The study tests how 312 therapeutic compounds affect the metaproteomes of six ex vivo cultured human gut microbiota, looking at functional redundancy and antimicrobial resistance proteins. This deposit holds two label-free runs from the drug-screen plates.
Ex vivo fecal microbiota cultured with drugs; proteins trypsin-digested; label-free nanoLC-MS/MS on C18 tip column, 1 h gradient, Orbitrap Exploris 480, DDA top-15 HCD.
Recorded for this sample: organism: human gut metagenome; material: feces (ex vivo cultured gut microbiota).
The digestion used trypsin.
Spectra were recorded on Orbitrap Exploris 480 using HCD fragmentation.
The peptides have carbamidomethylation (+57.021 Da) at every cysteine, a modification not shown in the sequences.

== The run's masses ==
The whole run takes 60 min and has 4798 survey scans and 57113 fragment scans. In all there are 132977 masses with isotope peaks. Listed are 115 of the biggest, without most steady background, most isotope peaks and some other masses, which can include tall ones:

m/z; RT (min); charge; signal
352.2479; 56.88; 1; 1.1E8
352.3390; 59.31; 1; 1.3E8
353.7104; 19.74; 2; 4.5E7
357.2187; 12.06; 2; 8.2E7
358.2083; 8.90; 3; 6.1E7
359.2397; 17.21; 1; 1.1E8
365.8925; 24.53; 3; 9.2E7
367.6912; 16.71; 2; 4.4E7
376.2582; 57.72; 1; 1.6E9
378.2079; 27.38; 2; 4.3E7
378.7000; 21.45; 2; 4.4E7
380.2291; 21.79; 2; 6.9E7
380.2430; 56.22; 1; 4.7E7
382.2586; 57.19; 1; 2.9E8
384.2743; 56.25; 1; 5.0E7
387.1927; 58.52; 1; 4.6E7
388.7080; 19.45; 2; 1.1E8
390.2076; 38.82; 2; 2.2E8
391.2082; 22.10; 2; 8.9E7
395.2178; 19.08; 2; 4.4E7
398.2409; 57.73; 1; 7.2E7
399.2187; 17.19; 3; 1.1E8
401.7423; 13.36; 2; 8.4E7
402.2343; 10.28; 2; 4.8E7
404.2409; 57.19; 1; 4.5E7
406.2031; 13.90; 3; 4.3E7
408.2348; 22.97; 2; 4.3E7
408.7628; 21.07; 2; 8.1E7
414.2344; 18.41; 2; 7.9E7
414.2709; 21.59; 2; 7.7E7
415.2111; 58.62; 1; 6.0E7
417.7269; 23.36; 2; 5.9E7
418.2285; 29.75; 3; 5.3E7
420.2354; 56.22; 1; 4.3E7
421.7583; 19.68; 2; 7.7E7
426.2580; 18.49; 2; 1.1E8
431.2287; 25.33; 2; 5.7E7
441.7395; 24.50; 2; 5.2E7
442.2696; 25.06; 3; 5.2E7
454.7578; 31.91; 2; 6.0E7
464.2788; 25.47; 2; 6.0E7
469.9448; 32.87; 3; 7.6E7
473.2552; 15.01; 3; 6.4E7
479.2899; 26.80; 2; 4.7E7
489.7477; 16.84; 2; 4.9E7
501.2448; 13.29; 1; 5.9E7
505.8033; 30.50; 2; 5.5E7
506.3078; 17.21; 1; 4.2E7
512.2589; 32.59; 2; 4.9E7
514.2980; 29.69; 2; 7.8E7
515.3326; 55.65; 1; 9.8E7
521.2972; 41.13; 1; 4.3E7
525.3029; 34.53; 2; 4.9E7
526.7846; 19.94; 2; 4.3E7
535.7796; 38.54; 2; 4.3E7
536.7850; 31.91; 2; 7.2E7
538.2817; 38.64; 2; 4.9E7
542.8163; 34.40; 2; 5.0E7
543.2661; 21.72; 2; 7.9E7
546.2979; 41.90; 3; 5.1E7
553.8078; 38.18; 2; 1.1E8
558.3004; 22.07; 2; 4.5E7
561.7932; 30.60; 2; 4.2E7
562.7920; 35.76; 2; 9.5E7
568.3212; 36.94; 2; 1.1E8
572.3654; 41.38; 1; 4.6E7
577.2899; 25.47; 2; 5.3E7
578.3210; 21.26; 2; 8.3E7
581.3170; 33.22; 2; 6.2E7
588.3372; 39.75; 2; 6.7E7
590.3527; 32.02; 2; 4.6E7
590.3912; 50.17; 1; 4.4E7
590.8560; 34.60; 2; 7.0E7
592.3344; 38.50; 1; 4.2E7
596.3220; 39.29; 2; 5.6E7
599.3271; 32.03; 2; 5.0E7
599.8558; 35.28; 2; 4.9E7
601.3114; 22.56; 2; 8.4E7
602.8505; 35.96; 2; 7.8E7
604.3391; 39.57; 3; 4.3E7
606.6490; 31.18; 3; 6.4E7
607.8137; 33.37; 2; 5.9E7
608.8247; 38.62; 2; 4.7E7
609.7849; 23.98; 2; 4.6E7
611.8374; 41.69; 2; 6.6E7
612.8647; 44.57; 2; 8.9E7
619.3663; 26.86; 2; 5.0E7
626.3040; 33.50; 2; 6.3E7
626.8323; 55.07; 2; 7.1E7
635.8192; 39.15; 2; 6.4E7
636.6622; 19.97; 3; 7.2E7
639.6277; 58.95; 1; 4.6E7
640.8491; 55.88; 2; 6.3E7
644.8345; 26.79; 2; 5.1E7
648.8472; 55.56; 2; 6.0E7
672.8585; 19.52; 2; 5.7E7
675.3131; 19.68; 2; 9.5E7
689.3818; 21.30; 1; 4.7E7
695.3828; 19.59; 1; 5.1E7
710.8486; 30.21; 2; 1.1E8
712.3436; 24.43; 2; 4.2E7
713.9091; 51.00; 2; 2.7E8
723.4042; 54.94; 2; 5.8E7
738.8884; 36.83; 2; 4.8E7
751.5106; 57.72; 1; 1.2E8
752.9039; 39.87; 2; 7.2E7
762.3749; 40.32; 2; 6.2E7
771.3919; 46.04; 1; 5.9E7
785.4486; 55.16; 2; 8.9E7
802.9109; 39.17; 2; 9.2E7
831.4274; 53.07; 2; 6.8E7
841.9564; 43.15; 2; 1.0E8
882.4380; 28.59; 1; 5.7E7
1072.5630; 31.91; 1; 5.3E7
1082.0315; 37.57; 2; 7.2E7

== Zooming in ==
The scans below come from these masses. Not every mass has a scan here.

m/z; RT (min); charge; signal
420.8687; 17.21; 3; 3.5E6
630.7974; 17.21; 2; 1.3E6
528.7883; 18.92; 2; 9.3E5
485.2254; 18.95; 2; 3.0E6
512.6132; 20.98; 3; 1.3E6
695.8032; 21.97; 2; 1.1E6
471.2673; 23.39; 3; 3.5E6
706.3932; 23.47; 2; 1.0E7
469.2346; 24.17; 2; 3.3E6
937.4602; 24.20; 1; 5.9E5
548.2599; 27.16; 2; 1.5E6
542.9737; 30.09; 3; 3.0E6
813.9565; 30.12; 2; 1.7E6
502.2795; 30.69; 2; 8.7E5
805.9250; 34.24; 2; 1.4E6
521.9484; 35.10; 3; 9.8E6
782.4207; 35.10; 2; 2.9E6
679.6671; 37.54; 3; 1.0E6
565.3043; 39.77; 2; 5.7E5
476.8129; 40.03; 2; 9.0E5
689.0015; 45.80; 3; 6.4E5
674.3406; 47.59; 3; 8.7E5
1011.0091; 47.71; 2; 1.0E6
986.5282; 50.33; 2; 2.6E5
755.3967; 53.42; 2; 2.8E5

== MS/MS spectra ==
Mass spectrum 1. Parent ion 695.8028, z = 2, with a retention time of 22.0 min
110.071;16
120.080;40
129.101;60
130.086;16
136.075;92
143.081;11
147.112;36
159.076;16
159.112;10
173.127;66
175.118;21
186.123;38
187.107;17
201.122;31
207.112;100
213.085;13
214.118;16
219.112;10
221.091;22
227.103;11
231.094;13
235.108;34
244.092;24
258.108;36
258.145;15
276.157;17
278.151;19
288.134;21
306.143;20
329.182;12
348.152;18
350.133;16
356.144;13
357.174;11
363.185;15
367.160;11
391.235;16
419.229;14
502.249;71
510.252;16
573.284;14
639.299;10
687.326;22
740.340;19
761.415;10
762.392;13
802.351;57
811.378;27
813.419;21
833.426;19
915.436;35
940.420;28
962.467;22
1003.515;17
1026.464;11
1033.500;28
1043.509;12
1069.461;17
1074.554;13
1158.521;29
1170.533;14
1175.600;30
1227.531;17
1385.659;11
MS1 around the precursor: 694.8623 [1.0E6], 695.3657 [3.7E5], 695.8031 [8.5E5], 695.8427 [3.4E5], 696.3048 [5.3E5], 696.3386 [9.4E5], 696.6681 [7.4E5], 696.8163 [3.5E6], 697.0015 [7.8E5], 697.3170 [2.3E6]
Peak annotations:
147.112,y1+
276.157,y2+
363.185,y3+
510.252,y4+
639.299,y5+
740.340,y6+
811.378,y7+
940.420,y8+
1069.461,y9+
1227.531,y11+
221.091,b2+
129.101,y1-H2O+
130.086,y1-NH3+
258.145,y2-H2O+
120.080,Imm-F
136.075,Imm-Y
Best candidate: YGTEEATEFSEK
How sure: high, 99%

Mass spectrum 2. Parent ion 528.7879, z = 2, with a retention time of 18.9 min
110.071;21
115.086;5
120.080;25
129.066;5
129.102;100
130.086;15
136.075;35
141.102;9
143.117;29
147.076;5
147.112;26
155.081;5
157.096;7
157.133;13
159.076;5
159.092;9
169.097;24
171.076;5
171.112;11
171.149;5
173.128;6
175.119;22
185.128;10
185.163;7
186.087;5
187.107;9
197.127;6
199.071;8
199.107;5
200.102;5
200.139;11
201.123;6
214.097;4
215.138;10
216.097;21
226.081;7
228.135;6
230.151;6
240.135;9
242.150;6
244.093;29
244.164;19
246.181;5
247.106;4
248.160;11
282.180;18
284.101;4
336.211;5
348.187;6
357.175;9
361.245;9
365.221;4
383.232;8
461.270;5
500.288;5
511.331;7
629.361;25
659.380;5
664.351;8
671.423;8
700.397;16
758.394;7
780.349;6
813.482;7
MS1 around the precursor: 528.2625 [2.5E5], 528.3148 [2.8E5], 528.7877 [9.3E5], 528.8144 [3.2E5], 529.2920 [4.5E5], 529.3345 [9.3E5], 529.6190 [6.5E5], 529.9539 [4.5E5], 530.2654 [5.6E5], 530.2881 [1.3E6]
Peak annotations:
147.112,y1+
348.187,y3+
461.270,y4+
629.361,y6+
700.397,y7+
813.482,y8+
244.093,b2+
357.175,b3+
129.102,y1-H2O+
130.086,y1-NH3+
226.081,b2-H2O+
216.097,a2+
240.135,int. APA
282.180,int. IAP
Best candidate: NEIAPALNSK
How sure: high, 99%

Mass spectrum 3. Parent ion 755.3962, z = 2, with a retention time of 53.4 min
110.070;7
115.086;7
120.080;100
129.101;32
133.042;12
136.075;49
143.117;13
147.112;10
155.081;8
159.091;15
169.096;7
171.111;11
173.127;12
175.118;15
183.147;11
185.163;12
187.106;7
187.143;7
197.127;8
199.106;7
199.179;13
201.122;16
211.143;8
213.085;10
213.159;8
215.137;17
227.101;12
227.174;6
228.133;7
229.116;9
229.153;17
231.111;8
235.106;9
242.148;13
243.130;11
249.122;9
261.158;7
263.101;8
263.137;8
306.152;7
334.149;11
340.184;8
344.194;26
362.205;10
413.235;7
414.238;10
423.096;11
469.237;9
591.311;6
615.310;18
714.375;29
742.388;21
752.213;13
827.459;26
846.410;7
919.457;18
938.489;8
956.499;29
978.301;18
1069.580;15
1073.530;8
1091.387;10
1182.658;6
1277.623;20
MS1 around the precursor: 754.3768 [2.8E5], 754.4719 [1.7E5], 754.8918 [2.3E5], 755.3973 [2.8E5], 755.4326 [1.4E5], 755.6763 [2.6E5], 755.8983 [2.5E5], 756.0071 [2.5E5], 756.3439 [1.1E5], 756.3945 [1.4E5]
Peak annotations: none
Best candidate: not identified

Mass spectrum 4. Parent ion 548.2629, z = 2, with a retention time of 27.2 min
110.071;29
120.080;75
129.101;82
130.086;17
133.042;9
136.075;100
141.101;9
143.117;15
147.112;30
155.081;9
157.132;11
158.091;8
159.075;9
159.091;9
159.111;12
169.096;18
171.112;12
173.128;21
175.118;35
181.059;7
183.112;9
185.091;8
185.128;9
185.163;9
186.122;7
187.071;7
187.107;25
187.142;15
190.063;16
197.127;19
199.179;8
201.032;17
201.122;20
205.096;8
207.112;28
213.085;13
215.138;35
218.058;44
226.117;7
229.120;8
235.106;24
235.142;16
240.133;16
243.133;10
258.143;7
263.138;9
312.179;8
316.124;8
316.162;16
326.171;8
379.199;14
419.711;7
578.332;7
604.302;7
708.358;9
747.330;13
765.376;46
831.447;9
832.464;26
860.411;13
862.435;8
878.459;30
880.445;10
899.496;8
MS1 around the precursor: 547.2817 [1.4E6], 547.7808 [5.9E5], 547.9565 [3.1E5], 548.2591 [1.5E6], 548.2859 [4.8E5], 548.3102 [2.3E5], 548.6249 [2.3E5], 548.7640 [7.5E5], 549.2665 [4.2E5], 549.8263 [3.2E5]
Peak annotations:
147.112,y1+
379.199,y3+
708.358,y6+
765.376,y7+
878.459,y8+
218.058,b2+
129.101,y1-H2O+
130.086,y1-NH3+
604.302,y5-NH3+
190.063,a2+
133.042,Imm-C(cam)
Best candidate: GCLGSLETMK
How sure: high, 99%

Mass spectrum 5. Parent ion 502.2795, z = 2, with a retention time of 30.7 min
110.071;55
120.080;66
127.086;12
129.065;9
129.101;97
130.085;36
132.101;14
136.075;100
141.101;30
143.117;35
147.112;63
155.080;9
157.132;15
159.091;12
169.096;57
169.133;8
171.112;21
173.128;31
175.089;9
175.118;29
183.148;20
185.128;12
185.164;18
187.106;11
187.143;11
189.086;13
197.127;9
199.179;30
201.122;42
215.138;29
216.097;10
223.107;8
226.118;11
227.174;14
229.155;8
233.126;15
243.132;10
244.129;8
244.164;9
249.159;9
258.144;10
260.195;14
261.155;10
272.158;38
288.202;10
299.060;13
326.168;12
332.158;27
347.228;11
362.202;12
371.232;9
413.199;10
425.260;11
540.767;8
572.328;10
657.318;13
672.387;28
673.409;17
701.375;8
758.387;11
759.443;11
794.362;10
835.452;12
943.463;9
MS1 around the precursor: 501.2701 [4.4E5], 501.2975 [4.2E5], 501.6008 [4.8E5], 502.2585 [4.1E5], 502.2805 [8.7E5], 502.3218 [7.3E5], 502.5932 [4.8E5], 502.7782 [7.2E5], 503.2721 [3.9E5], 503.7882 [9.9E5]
Peak annotations:
147.112,y1+
260.195,y2+
347.228,y3+
835.452,y7+
169.096,b2+
657.318,b6+
129.101,y1-H2O+
130.085,y1-NH3+
141.101,a2+
Best candidate: APIM(ox)IDSIK
How sure: medium, 75%

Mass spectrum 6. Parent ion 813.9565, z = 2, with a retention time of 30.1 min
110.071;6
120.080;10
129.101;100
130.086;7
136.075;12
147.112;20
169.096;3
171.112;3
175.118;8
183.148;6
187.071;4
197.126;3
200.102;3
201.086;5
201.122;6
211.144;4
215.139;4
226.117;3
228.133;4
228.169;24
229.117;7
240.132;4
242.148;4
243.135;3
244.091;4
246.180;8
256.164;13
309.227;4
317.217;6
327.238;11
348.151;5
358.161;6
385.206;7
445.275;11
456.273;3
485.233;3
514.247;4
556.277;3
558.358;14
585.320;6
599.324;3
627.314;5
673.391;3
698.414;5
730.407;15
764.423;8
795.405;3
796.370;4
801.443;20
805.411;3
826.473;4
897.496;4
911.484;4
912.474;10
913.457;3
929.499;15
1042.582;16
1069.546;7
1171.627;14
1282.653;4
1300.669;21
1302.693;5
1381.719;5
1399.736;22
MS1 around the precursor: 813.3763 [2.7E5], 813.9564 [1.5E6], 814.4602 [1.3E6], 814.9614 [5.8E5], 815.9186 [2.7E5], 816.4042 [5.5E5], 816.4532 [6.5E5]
Peak annotations:
147.112,y1+
246.180,y2+
317.217,y3+
445.275,y5+
558.358,y6+
673.391,y7+
730.407,y8+
801.443,y9+
929.499,y10+
1042.582,y11+
1171.627,y12+
1300.669,y13+
1399.736,y14+
764.423,y15++
228.169,b2+
327.238,b3+
585.320,b5+
897.496,b8+
1069.546,b10+
1381.719,b14+
129.101,y1-H2O+
130.086,y1-NH3+
911.484,y10-H2O+
912.474,y10-NH3+
1282.653,y13-H2O+
211.144,b2-NH3+
309.227,b3-H2O+
171.112,int. IG
200.102,int. QA
201.122,int. VE-CO
215.139,int. EL-CO
229.117,int. VE
242.148,int. LQ
243.135,int. EL
244.091,int. AGD
358.161,int. VEE
Best candidate: VKVEELQAGDIGAAVK
How sure: high, 99%

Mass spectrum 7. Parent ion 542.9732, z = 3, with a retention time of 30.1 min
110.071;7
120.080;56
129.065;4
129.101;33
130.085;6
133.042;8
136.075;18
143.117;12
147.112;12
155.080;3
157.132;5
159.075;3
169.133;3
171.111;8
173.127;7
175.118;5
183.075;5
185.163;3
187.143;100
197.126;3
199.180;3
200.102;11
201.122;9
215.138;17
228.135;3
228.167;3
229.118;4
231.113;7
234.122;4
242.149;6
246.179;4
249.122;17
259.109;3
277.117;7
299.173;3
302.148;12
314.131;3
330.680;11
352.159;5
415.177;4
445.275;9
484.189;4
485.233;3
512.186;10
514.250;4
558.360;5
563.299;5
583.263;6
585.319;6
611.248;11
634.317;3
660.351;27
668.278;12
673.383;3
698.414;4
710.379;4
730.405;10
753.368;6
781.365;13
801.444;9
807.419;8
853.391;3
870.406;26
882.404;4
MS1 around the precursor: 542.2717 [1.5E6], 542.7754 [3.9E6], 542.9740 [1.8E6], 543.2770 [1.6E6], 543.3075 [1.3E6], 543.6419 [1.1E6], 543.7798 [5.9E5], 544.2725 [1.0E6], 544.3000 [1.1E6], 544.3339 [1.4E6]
The same neutral mass as scan 6, at another charge and at about the same time. Recurring here: scan 6's b5+, y1+, y2+, y5+, y6+, y7+, y8+ and y9+.
Peak annotations:
147.112,y1+
246.179,y2+
445.275,y5+
558.360,y6+
673.383,y7+
730.405,y8+
801.444,y9+
228.167,b2+
585.319,b5+
698.414,b6+
129.101,y1-H2O+
130.085,y1-NH3+
Best candidate: VKVEELQAGDIGAAVK
How sure: fairly high, 90%

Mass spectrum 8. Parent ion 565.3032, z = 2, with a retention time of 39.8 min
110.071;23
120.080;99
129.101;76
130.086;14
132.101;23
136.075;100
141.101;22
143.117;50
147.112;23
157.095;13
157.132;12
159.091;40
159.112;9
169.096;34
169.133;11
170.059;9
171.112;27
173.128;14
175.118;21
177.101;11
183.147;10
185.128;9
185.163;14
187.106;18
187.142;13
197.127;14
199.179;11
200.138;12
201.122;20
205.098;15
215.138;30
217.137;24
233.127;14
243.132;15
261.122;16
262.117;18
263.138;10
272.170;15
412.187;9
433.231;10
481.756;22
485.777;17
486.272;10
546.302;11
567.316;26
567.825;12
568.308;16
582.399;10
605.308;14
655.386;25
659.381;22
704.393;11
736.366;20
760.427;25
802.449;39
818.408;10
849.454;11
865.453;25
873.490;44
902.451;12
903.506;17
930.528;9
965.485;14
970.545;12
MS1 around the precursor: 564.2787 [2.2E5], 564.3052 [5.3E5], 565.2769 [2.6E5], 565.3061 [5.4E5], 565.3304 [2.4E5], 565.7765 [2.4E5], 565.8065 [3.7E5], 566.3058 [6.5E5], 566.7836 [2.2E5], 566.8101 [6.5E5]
Peak annotations: none
Best candidate: no confident match

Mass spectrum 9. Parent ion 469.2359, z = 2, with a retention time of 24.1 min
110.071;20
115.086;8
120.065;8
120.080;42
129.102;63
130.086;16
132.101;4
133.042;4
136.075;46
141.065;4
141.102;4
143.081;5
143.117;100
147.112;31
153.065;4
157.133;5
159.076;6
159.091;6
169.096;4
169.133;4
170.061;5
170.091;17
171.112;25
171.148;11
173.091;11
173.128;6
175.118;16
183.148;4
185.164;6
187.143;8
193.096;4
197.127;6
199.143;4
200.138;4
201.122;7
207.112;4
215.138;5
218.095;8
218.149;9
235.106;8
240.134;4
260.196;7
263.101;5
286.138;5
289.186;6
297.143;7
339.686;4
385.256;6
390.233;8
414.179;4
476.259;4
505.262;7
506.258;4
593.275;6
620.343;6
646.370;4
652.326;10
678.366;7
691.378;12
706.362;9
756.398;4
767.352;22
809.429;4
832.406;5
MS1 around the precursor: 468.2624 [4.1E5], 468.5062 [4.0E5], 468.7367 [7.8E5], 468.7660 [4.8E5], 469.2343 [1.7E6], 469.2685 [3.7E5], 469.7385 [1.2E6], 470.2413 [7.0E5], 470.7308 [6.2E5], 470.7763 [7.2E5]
Peak annotations:
147.112,y1+
218.149,y2+
289.186,y3+
390.233,y4+
505.262,y5+
652.326,y6+
767.352,y7+
171.112,b2+
286.138,b3+
129.102,y1-H2O+
130.086,y1-NH3+
200.138,y2-H2O+
201.122,y2-NH3+
143.117,a2+
115.086,int. AA-CO
143.081,int. AA
173.091,int. TA
235.106,int. DF-CO
263.101,int. DF
120.080,Imm-F
Best candidate: GLDFDTAAK
How sure: high, 99%

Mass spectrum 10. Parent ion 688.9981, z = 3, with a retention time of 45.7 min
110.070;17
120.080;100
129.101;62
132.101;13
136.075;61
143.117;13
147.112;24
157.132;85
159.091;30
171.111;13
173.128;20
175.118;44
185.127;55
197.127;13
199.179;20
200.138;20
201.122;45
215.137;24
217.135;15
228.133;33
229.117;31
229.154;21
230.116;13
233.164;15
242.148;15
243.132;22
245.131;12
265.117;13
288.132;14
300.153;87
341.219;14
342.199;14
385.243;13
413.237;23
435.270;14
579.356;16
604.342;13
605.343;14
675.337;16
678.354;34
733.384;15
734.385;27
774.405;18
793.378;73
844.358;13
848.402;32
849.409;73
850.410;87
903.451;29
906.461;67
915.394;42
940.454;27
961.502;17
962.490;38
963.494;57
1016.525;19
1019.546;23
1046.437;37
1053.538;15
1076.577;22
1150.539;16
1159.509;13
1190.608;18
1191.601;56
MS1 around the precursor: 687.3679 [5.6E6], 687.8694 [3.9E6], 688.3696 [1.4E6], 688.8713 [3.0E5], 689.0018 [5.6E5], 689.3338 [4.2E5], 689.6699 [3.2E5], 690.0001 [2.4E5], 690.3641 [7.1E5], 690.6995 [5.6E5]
Peak annotations:
175.118,y1+
435.270,y3+
678.354,y5+
793.378,y6+
906.461,y7+
1019.546,y8+
185.127,b2+
300.153,b3+
844.358,b8+
915.394,b9+
1046.437,b10+
157.132,a2+
342.199,int. IID
120.080,Imm-F
Best candidate: LADKGDDEAMIIDQDFLR
How sure: high, 99%

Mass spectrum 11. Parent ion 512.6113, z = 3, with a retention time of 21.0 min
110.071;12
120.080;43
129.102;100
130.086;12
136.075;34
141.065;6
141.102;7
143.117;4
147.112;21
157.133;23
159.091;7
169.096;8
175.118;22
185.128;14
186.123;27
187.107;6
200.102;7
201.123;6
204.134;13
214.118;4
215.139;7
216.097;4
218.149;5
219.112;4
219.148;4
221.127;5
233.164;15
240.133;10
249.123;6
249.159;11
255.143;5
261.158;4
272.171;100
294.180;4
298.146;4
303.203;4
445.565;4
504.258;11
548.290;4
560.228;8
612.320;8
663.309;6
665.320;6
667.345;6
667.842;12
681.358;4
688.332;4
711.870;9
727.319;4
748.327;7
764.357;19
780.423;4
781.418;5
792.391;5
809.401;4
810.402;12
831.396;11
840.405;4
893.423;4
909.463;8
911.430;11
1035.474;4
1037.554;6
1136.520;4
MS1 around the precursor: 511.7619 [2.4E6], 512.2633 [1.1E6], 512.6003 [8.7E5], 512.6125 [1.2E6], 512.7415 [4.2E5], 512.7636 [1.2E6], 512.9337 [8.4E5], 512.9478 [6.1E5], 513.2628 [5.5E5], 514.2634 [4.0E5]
Peak annotations:
147.112,y1+
204.134,y2+
303.203,y3+
780.423,y7+
909.463,y8+
1037.554,y9+
612.320,y10++
711.870,y12++
185.128,b2+
129.102,y1-H2O+
130.086,y1-NH3+
186.123,y2-H2O+
187.107,y2-NH3+
667.345,y11-H2O++
667.842,y11-NH3++
157.133,a2+
136.075,Imm-Y
159.091,Imm-W
Best candidate: LAQWKEEGKYVGK
How sure: high, 99%

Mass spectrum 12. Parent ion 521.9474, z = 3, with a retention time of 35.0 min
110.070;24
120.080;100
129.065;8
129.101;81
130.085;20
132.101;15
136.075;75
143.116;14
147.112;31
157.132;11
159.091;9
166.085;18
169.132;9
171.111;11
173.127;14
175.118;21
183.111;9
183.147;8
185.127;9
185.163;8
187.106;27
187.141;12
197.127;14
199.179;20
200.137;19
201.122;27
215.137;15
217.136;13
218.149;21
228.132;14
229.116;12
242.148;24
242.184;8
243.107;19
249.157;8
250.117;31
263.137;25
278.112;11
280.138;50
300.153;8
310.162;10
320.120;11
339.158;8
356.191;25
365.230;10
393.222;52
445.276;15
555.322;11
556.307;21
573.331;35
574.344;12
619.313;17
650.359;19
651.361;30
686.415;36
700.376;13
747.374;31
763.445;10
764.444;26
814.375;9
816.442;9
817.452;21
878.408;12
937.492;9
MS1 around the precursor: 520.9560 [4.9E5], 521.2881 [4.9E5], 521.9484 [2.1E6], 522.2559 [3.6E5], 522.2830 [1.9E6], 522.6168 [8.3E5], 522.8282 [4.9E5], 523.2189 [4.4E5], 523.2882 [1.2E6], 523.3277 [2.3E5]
Peak annotations:
147.112,y1+
218.149,y2+
445.276,y4+
573.331,y5+
686.415,y6+
817.452,y7+
280.138,b3+
393.222,b4+
619.313,b6+
310.162,b6++
747.374,b7+
878.408,b8+
129.101,y1-H2O+
130.085,y1-NH3+
200.137,y2-H2O+
201.122,y2-NH3+
556.307,y5-NH3+
365.230,a4+
356.191,int. IQN
110.070,Imm-H
Best candidate: AAHLPEQMIQNIAK
How sure: high, 99%

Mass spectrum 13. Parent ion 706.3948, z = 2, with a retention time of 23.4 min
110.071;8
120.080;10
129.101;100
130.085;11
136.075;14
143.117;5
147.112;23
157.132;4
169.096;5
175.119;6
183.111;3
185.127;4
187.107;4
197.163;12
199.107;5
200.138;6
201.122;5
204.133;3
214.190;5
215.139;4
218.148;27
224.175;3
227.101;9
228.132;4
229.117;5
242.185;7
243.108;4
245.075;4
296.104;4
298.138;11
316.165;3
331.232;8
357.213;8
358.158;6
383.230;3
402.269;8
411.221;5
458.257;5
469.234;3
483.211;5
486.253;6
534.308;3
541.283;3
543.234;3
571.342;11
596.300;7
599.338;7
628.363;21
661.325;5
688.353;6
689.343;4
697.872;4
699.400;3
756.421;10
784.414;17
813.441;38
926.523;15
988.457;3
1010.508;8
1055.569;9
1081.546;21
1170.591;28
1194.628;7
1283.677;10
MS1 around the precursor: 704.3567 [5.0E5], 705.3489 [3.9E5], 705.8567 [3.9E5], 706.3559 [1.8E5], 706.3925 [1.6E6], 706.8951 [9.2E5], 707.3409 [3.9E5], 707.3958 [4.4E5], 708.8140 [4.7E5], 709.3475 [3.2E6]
Peak annotations:
147.112,y1+
218.148,y2+
331.232,y3+
402.269,y4+
628.363,y6+
699.400,y7+
756.421,y8+
813.441,y9+
926.523,y10+
1055.569,y11+
1170.591,y12+
1283.677,y13+
242.185,b2+
357.213,b3+
486.253,b4+
599.338,b5+
784.414,b8+
1010.508,b10+
1081.546,b11+
1194.628,b12+
129.101,y1-H2O+
130.085,y1-NH3+
200.138,y2-H2O+
201.122,y2-NH3+
224.175,b2-H2O+
214.190,a2+
458.257,a4+
571.342,a5+
697.872,precursor-NH3++
157.132,int. AI-CO
169.096,int. AP
185.127,int. AI
199.107,int. PE-CO
227.101,int. PE
228.132,int. IGG
229.117,int. ID
245.075,int. DE
298.138,int. APE
358.158,int. IDE
411.221,int. PEAI
Best candidate: KIDEIGGAPEAIAK
How sure: high, 99%

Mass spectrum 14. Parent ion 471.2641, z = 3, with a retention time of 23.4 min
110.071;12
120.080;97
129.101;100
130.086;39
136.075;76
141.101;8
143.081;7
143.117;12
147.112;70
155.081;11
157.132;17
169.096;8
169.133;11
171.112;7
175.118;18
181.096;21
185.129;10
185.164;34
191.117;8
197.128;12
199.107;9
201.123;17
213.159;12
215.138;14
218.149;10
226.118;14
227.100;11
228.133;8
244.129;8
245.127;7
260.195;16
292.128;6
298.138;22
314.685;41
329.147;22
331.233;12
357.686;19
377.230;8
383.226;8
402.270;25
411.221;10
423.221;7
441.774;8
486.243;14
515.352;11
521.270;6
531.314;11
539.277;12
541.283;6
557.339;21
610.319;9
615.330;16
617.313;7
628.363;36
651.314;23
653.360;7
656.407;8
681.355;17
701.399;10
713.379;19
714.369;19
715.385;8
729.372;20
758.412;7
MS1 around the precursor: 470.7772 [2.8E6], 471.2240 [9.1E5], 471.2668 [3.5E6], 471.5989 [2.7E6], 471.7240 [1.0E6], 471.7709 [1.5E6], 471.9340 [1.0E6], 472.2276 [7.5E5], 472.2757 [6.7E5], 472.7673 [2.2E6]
The same neutral mass as scan 13, at another charge and at about the same time. Recurring here: that scan's y1+, y2+, y3+, y4+ and y6+.
Peak annotations:
147.112,y1+
218.149,y2+
331.233,y3+
402.270,y4+
531.314,y5+
628.363,y6+
314.685,y6++
713.379,b7+
541.283,b11++
129.101,y1-H2O+
130.086,y1-NH3+
201.123,y2-NH3+
226.118,int. GAP
228.133,int. IGG
298.138,int. APE
411.221,int. PEAI
Best candidate: KIDEIGGAPEAIAK
How sure: high, 98%

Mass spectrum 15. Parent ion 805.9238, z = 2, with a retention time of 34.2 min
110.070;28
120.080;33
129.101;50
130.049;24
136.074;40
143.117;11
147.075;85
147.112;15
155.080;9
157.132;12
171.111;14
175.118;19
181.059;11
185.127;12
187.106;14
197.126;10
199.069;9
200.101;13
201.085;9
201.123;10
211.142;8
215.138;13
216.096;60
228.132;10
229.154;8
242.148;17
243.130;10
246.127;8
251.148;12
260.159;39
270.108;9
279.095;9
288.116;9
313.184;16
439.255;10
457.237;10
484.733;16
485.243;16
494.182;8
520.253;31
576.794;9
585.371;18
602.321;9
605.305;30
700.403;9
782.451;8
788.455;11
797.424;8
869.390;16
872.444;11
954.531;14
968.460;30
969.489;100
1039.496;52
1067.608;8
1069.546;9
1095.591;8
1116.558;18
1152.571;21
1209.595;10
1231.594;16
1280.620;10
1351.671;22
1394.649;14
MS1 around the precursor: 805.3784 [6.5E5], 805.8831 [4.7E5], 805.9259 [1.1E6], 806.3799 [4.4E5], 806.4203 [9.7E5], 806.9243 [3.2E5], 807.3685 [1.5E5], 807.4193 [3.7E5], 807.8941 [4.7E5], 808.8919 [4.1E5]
Peak annotations:
147.075,y1+
260.159,y2+
457.237,b4+
869.390,b8+
968.460,b9+
484.733,b9++
1039.496,b10+
520.253,b10++
1152.571,b11+
576.794,b11++
1209.595,b12+
605.305,b12++
1351.671,b14+
130.049,y1-NH3+
242.148,y2-H2O+
243.130,y2-NH3+
313.184,y3-H2O+
200.101,int. GAA
Best candidate: KDVNPDEAVAIGAAIQ
How sure: high, 99%

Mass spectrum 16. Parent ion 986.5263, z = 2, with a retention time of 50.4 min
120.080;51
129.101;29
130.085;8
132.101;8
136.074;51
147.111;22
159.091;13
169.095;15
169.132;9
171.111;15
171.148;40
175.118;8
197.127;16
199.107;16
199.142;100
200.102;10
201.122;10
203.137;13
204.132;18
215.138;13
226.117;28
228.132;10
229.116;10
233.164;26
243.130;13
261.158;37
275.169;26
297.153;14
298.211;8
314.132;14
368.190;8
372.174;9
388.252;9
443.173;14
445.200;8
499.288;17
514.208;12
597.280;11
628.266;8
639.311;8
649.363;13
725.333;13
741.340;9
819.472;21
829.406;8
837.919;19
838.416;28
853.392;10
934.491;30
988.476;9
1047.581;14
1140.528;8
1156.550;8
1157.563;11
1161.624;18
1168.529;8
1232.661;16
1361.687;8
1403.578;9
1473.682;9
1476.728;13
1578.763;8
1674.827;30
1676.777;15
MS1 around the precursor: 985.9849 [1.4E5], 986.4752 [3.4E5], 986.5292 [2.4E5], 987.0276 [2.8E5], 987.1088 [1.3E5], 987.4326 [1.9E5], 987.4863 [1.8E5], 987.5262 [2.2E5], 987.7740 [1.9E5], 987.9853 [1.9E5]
Peak annotations:
147.111,y1+
204.132,y2+
275.169,y3+
388.252,y4+
649.363,y6+
819.472,y8+
934.491,y9+
1047.581,y10+
1161.624,y11+
1232.661,y12+
1361.687,y13+
1476.728,y14+
1674.827,y16+
837.919,y16++
199.142,b2+
298.211,b3+
129.101,y1-H2O+
130.085,y1-NH3+
829.406,y16-NH3++
171.148,a2+
169.132,int. VP-CO
171.111,int. GL
197.127,int. VP
199.107,int. PT
201.122,int. LD-CO
228.132,int. NL
229.116,int. LD
233.164,int. FL-CO
261.158,int. FL
314.132,int. PTD
443.173,int. PTDE
514.208,int. PTDEA
120.080,Imm-F
838.416,y16++ iso1
Best candidate: VVVPTDEANLDGLNFLAGK
How sure: high, 99%

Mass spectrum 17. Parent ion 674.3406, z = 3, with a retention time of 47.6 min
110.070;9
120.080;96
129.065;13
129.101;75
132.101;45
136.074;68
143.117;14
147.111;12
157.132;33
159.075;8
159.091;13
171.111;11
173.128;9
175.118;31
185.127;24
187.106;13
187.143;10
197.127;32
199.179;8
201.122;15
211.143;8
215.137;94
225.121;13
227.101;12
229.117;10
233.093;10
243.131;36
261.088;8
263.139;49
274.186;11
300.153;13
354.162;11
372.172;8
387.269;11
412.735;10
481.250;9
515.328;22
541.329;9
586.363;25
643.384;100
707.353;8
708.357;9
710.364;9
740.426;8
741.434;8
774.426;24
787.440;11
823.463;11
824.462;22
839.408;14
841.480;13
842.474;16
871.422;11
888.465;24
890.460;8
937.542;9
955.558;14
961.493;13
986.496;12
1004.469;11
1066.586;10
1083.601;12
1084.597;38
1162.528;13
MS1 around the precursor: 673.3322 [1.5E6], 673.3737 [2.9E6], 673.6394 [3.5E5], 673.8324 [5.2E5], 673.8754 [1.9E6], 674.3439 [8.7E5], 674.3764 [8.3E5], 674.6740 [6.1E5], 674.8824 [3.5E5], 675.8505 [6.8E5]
Peak annotations:
175.118,y1+
274.186,y2+
387.269,y3+
515.328,y4+
586.363,y5+
643.384,y6+
774.426,y7+
888.465,y8+
243.131,b2+
372.172,b3+
225.121,b2-H2O+
354.162,b3-H2O+
710.364,b6-H2O+
839.408,b7-H2O+
215.137,a2+
129.065,int. GA
120.080,Imm-F
Best candidate: EIELKDEFENMGAQLVR
How sure: high, 99%

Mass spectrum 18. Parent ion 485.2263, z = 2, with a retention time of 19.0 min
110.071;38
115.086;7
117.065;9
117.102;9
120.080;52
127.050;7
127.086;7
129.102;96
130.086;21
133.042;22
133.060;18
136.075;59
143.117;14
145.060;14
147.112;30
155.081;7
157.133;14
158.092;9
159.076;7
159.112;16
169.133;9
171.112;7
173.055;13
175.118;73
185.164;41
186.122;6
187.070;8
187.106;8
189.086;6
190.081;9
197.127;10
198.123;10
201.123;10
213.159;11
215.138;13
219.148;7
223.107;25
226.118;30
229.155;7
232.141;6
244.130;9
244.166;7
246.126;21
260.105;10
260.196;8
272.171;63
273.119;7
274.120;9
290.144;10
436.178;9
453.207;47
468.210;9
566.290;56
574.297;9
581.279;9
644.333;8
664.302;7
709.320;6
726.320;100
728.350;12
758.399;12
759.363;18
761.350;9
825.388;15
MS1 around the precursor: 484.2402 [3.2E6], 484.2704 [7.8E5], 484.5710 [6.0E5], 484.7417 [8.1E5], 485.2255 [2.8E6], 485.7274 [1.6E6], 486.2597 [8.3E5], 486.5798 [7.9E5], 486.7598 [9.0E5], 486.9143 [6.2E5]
Peak annotations:
175.118,y1+
290.144,y2+
453.207,y3+
566.290,y4+
726.320,y5+
825.388,y6+
145.060,b2+
244.130,b3+
158.092,y1-NH3+
273.119,y2-NH3+
436.178,y3-NH3+
127.050,b2-H2O+
226.118,b3-H2O+
117.065,a2+
133.042,Imm-C(cam)
136.075,Imm-Y
Best candidate: GSVCIYDR
How sure: fairly high, 95%

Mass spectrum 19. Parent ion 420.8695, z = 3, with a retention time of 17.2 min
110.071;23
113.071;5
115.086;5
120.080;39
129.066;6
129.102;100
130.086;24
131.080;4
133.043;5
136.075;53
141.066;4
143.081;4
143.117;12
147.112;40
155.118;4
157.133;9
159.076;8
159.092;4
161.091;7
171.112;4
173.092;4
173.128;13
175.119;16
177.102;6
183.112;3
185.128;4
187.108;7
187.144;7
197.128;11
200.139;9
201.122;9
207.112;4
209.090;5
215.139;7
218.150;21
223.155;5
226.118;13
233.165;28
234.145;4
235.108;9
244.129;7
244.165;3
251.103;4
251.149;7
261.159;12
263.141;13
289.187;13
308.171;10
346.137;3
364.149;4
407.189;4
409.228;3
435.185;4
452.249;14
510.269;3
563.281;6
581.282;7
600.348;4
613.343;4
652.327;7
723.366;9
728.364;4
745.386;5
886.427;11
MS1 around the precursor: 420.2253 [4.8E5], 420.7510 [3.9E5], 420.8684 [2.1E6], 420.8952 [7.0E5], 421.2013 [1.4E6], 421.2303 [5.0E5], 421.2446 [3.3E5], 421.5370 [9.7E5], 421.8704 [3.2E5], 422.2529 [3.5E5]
Peak annotations:
147.112,y1+
218.150,y2+
289.187,y3+
452.249,y4+
652.327,y6+
723.366,y7+
886.427,y8+
129.102,y1-H2O+
130.086,y1-NH3+
200.139,y2-H2O+
201.122,y2-NH3+
563.281,y5-H2O+
346.137,int. AEY-H2O
364.149,int. AEY
407.189,int. DKY
435.185,int. YAAE
136.075,Imm-Y
Best candidate: MDKYAAEYAAK
How sure: high, 99%

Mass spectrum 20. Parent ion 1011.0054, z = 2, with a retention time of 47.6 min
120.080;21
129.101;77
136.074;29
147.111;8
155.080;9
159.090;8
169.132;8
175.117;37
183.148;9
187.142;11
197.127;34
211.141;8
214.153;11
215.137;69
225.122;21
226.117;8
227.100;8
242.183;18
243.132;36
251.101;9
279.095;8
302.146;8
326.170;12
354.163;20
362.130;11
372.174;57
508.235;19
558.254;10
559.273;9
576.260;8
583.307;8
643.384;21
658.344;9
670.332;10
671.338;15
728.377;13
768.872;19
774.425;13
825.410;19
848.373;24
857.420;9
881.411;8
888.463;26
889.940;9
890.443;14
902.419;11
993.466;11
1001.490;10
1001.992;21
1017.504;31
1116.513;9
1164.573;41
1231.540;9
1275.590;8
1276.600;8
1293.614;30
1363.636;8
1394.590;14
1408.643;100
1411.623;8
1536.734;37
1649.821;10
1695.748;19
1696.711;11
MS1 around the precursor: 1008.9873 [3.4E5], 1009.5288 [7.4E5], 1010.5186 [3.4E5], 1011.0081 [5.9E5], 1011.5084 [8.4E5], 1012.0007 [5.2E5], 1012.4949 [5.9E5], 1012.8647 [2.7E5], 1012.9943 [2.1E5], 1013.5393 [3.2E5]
The same neutral mass as scan 17, at another charge and at about the same time. Recurring here: scan 17's b2+, b3+, y1+, y6+, y7+ and y8+.
Peak annotations:
175.117,y1+
643.384,y6+
774.425,y7+
888.463,y8+
1017.504,y9+
1164.573,y10+
1293.614,y11+
1408.643,y12+
1536.734,y13+
768.872,y13++
1649.821,y14+
825.410,y14++
889.940,y15++
243.132,b2+
372.174,b3+
728.377,b6+
857.420,b7+
1276.600,y11-NH3+
225.122,b2-H2O+
354.163,b3-H2O+
215.137,a2+
1001.992,precursor-H2O++
242.183,int. LK
120.080,Imm-F
890.443,y15++ iso1
Best candidate: EIELKDEFENMGAQLVR
How sure: high, 99%

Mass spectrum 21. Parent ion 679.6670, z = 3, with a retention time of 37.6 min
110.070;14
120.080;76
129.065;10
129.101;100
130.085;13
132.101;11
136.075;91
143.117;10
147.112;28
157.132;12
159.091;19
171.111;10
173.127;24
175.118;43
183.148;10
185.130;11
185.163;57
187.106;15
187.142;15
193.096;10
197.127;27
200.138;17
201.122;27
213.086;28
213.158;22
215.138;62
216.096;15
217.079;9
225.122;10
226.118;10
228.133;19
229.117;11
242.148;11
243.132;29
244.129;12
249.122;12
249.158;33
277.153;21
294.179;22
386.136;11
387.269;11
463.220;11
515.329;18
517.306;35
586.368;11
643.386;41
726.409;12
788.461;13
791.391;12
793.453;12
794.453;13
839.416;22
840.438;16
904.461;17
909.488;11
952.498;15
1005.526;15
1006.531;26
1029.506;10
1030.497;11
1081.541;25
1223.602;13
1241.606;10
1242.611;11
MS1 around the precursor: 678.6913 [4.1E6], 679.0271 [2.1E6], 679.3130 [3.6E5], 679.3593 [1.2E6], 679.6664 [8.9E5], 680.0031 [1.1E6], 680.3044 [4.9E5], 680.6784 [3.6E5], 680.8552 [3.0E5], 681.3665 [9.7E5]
Relative to scan 17, this peptide measures about 15.98 Da heavier. Shared peaks include that scan's b2+, y1+, y3+, y4+, y5+ and y6+. Shifted by that mass: scan 17's y8+ to 904.461.
Peak annotations:
175.118,y1+
387.269,y3+
515.329,y4+
586.368,y5+
643.386,y6+
904.461,y8+
243.132,b2+
225.122,b2-H2O+
839.416,b7-H2O+
215.138,a2+
120.080,Imm-F
Best candidate: EIELKDEFENM(ox)GAQLVR
How sure: fairly high, 90%

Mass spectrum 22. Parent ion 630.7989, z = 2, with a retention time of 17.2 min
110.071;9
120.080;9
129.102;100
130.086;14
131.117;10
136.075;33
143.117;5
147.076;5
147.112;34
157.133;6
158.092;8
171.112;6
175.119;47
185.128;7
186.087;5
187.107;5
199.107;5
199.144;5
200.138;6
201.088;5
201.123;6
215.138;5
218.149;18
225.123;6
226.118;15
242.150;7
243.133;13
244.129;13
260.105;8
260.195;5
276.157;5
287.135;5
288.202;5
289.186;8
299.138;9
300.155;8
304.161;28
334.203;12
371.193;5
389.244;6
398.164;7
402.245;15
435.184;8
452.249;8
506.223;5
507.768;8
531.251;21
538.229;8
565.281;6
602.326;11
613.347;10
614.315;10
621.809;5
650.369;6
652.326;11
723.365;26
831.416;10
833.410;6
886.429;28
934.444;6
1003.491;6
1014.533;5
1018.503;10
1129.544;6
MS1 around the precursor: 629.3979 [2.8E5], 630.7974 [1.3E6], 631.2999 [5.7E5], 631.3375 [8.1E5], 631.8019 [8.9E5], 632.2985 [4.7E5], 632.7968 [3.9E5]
The same neutral mass as scan 19, at another charge and at about the same time. Recurring here: that scan's y1+, y2+, y3+, y4+, y6+, y7+ and y8+.
Peak annotations:
147.112,y1+
218.149,y2+
289.186,y3+
452.249,y4+
652.326,y6+
723.365,y7+
886.429,y8+
1014.533,y9+
507.768,y9++
1129.544,y10+
565.281,y10++
538.229,b4+
129.102,y1-H2O+
130.086,y1-NH3+
200.138,y2-H2O+
201.123,y2-NH3+
435.184,int. YAAE
136.075,Imm-Y
Best candidate: MDKYAAEYAAK
How sure: high, 99%

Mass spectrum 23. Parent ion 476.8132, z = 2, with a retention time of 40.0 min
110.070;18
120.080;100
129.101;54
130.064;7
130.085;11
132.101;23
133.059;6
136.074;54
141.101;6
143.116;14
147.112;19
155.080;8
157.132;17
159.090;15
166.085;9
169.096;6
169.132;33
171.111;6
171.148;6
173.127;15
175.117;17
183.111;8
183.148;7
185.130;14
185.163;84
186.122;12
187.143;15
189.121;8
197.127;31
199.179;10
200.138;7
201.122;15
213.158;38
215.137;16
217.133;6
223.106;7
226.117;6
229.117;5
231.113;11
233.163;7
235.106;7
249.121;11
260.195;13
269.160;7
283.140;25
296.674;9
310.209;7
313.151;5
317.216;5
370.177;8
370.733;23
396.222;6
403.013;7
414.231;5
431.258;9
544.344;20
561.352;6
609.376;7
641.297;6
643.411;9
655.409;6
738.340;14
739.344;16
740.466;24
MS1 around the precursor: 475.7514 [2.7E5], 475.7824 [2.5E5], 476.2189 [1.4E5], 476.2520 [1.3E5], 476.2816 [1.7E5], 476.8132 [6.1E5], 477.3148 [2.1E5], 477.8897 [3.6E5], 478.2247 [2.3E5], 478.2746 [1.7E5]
Peak annotations:
132.101,y1+
260.195,y2+
317.216,y3+
431.258,y4+
544.344,y5+
643.411,y6+
740.466,y7+
370.733,y7++
213.158,b2+
310.209,b3+
414.231,y4-NH3+
185.163,a2+
Best candidate: VLPVLNGKL
How sure: high, 99%

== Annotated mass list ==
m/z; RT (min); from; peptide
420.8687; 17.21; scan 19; MDKYAAEYAAK
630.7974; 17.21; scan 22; MDKYAAEYAAK
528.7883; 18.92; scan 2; NEIAPALNSK
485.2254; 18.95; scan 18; GSVCIYDR
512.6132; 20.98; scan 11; LAQWKEEGKYVGK
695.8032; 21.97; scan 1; YGTEEATEFSEK
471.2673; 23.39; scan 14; KIDEIGGAPEAIAK
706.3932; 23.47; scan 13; KIDEIGGAPEAIAK
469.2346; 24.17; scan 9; GLDFDTAAK
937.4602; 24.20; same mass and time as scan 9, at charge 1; GLDFDTAAK
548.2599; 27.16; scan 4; GCLGSLETMK
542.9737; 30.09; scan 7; VKVEELQAGDIGAAVK
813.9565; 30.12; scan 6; VKVEELQAGDIGAAVK
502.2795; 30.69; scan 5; APIM(ox)IDSIK (uncertain)
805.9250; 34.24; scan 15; KDVNPDEAVAIGAAIQ
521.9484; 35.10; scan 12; AAHLPEQMIQNIAK
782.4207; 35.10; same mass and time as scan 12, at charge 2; AAHLPEQMIQNIAK
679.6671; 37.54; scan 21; EIELKDEFENM(ox)GAQLVR
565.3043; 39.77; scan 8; not assigned
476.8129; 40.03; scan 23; VLPVLNGKL
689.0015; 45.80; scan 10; LADKGDDEAMIIDQDFLR
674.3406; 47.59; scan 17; EIELKDEFENMGAQLVR
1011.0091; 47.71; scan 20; EIELKDEFENMGAQLVR
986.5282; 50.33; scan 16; VVVPTDEANLDGLNFLAGK
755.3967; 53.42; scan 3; not assigned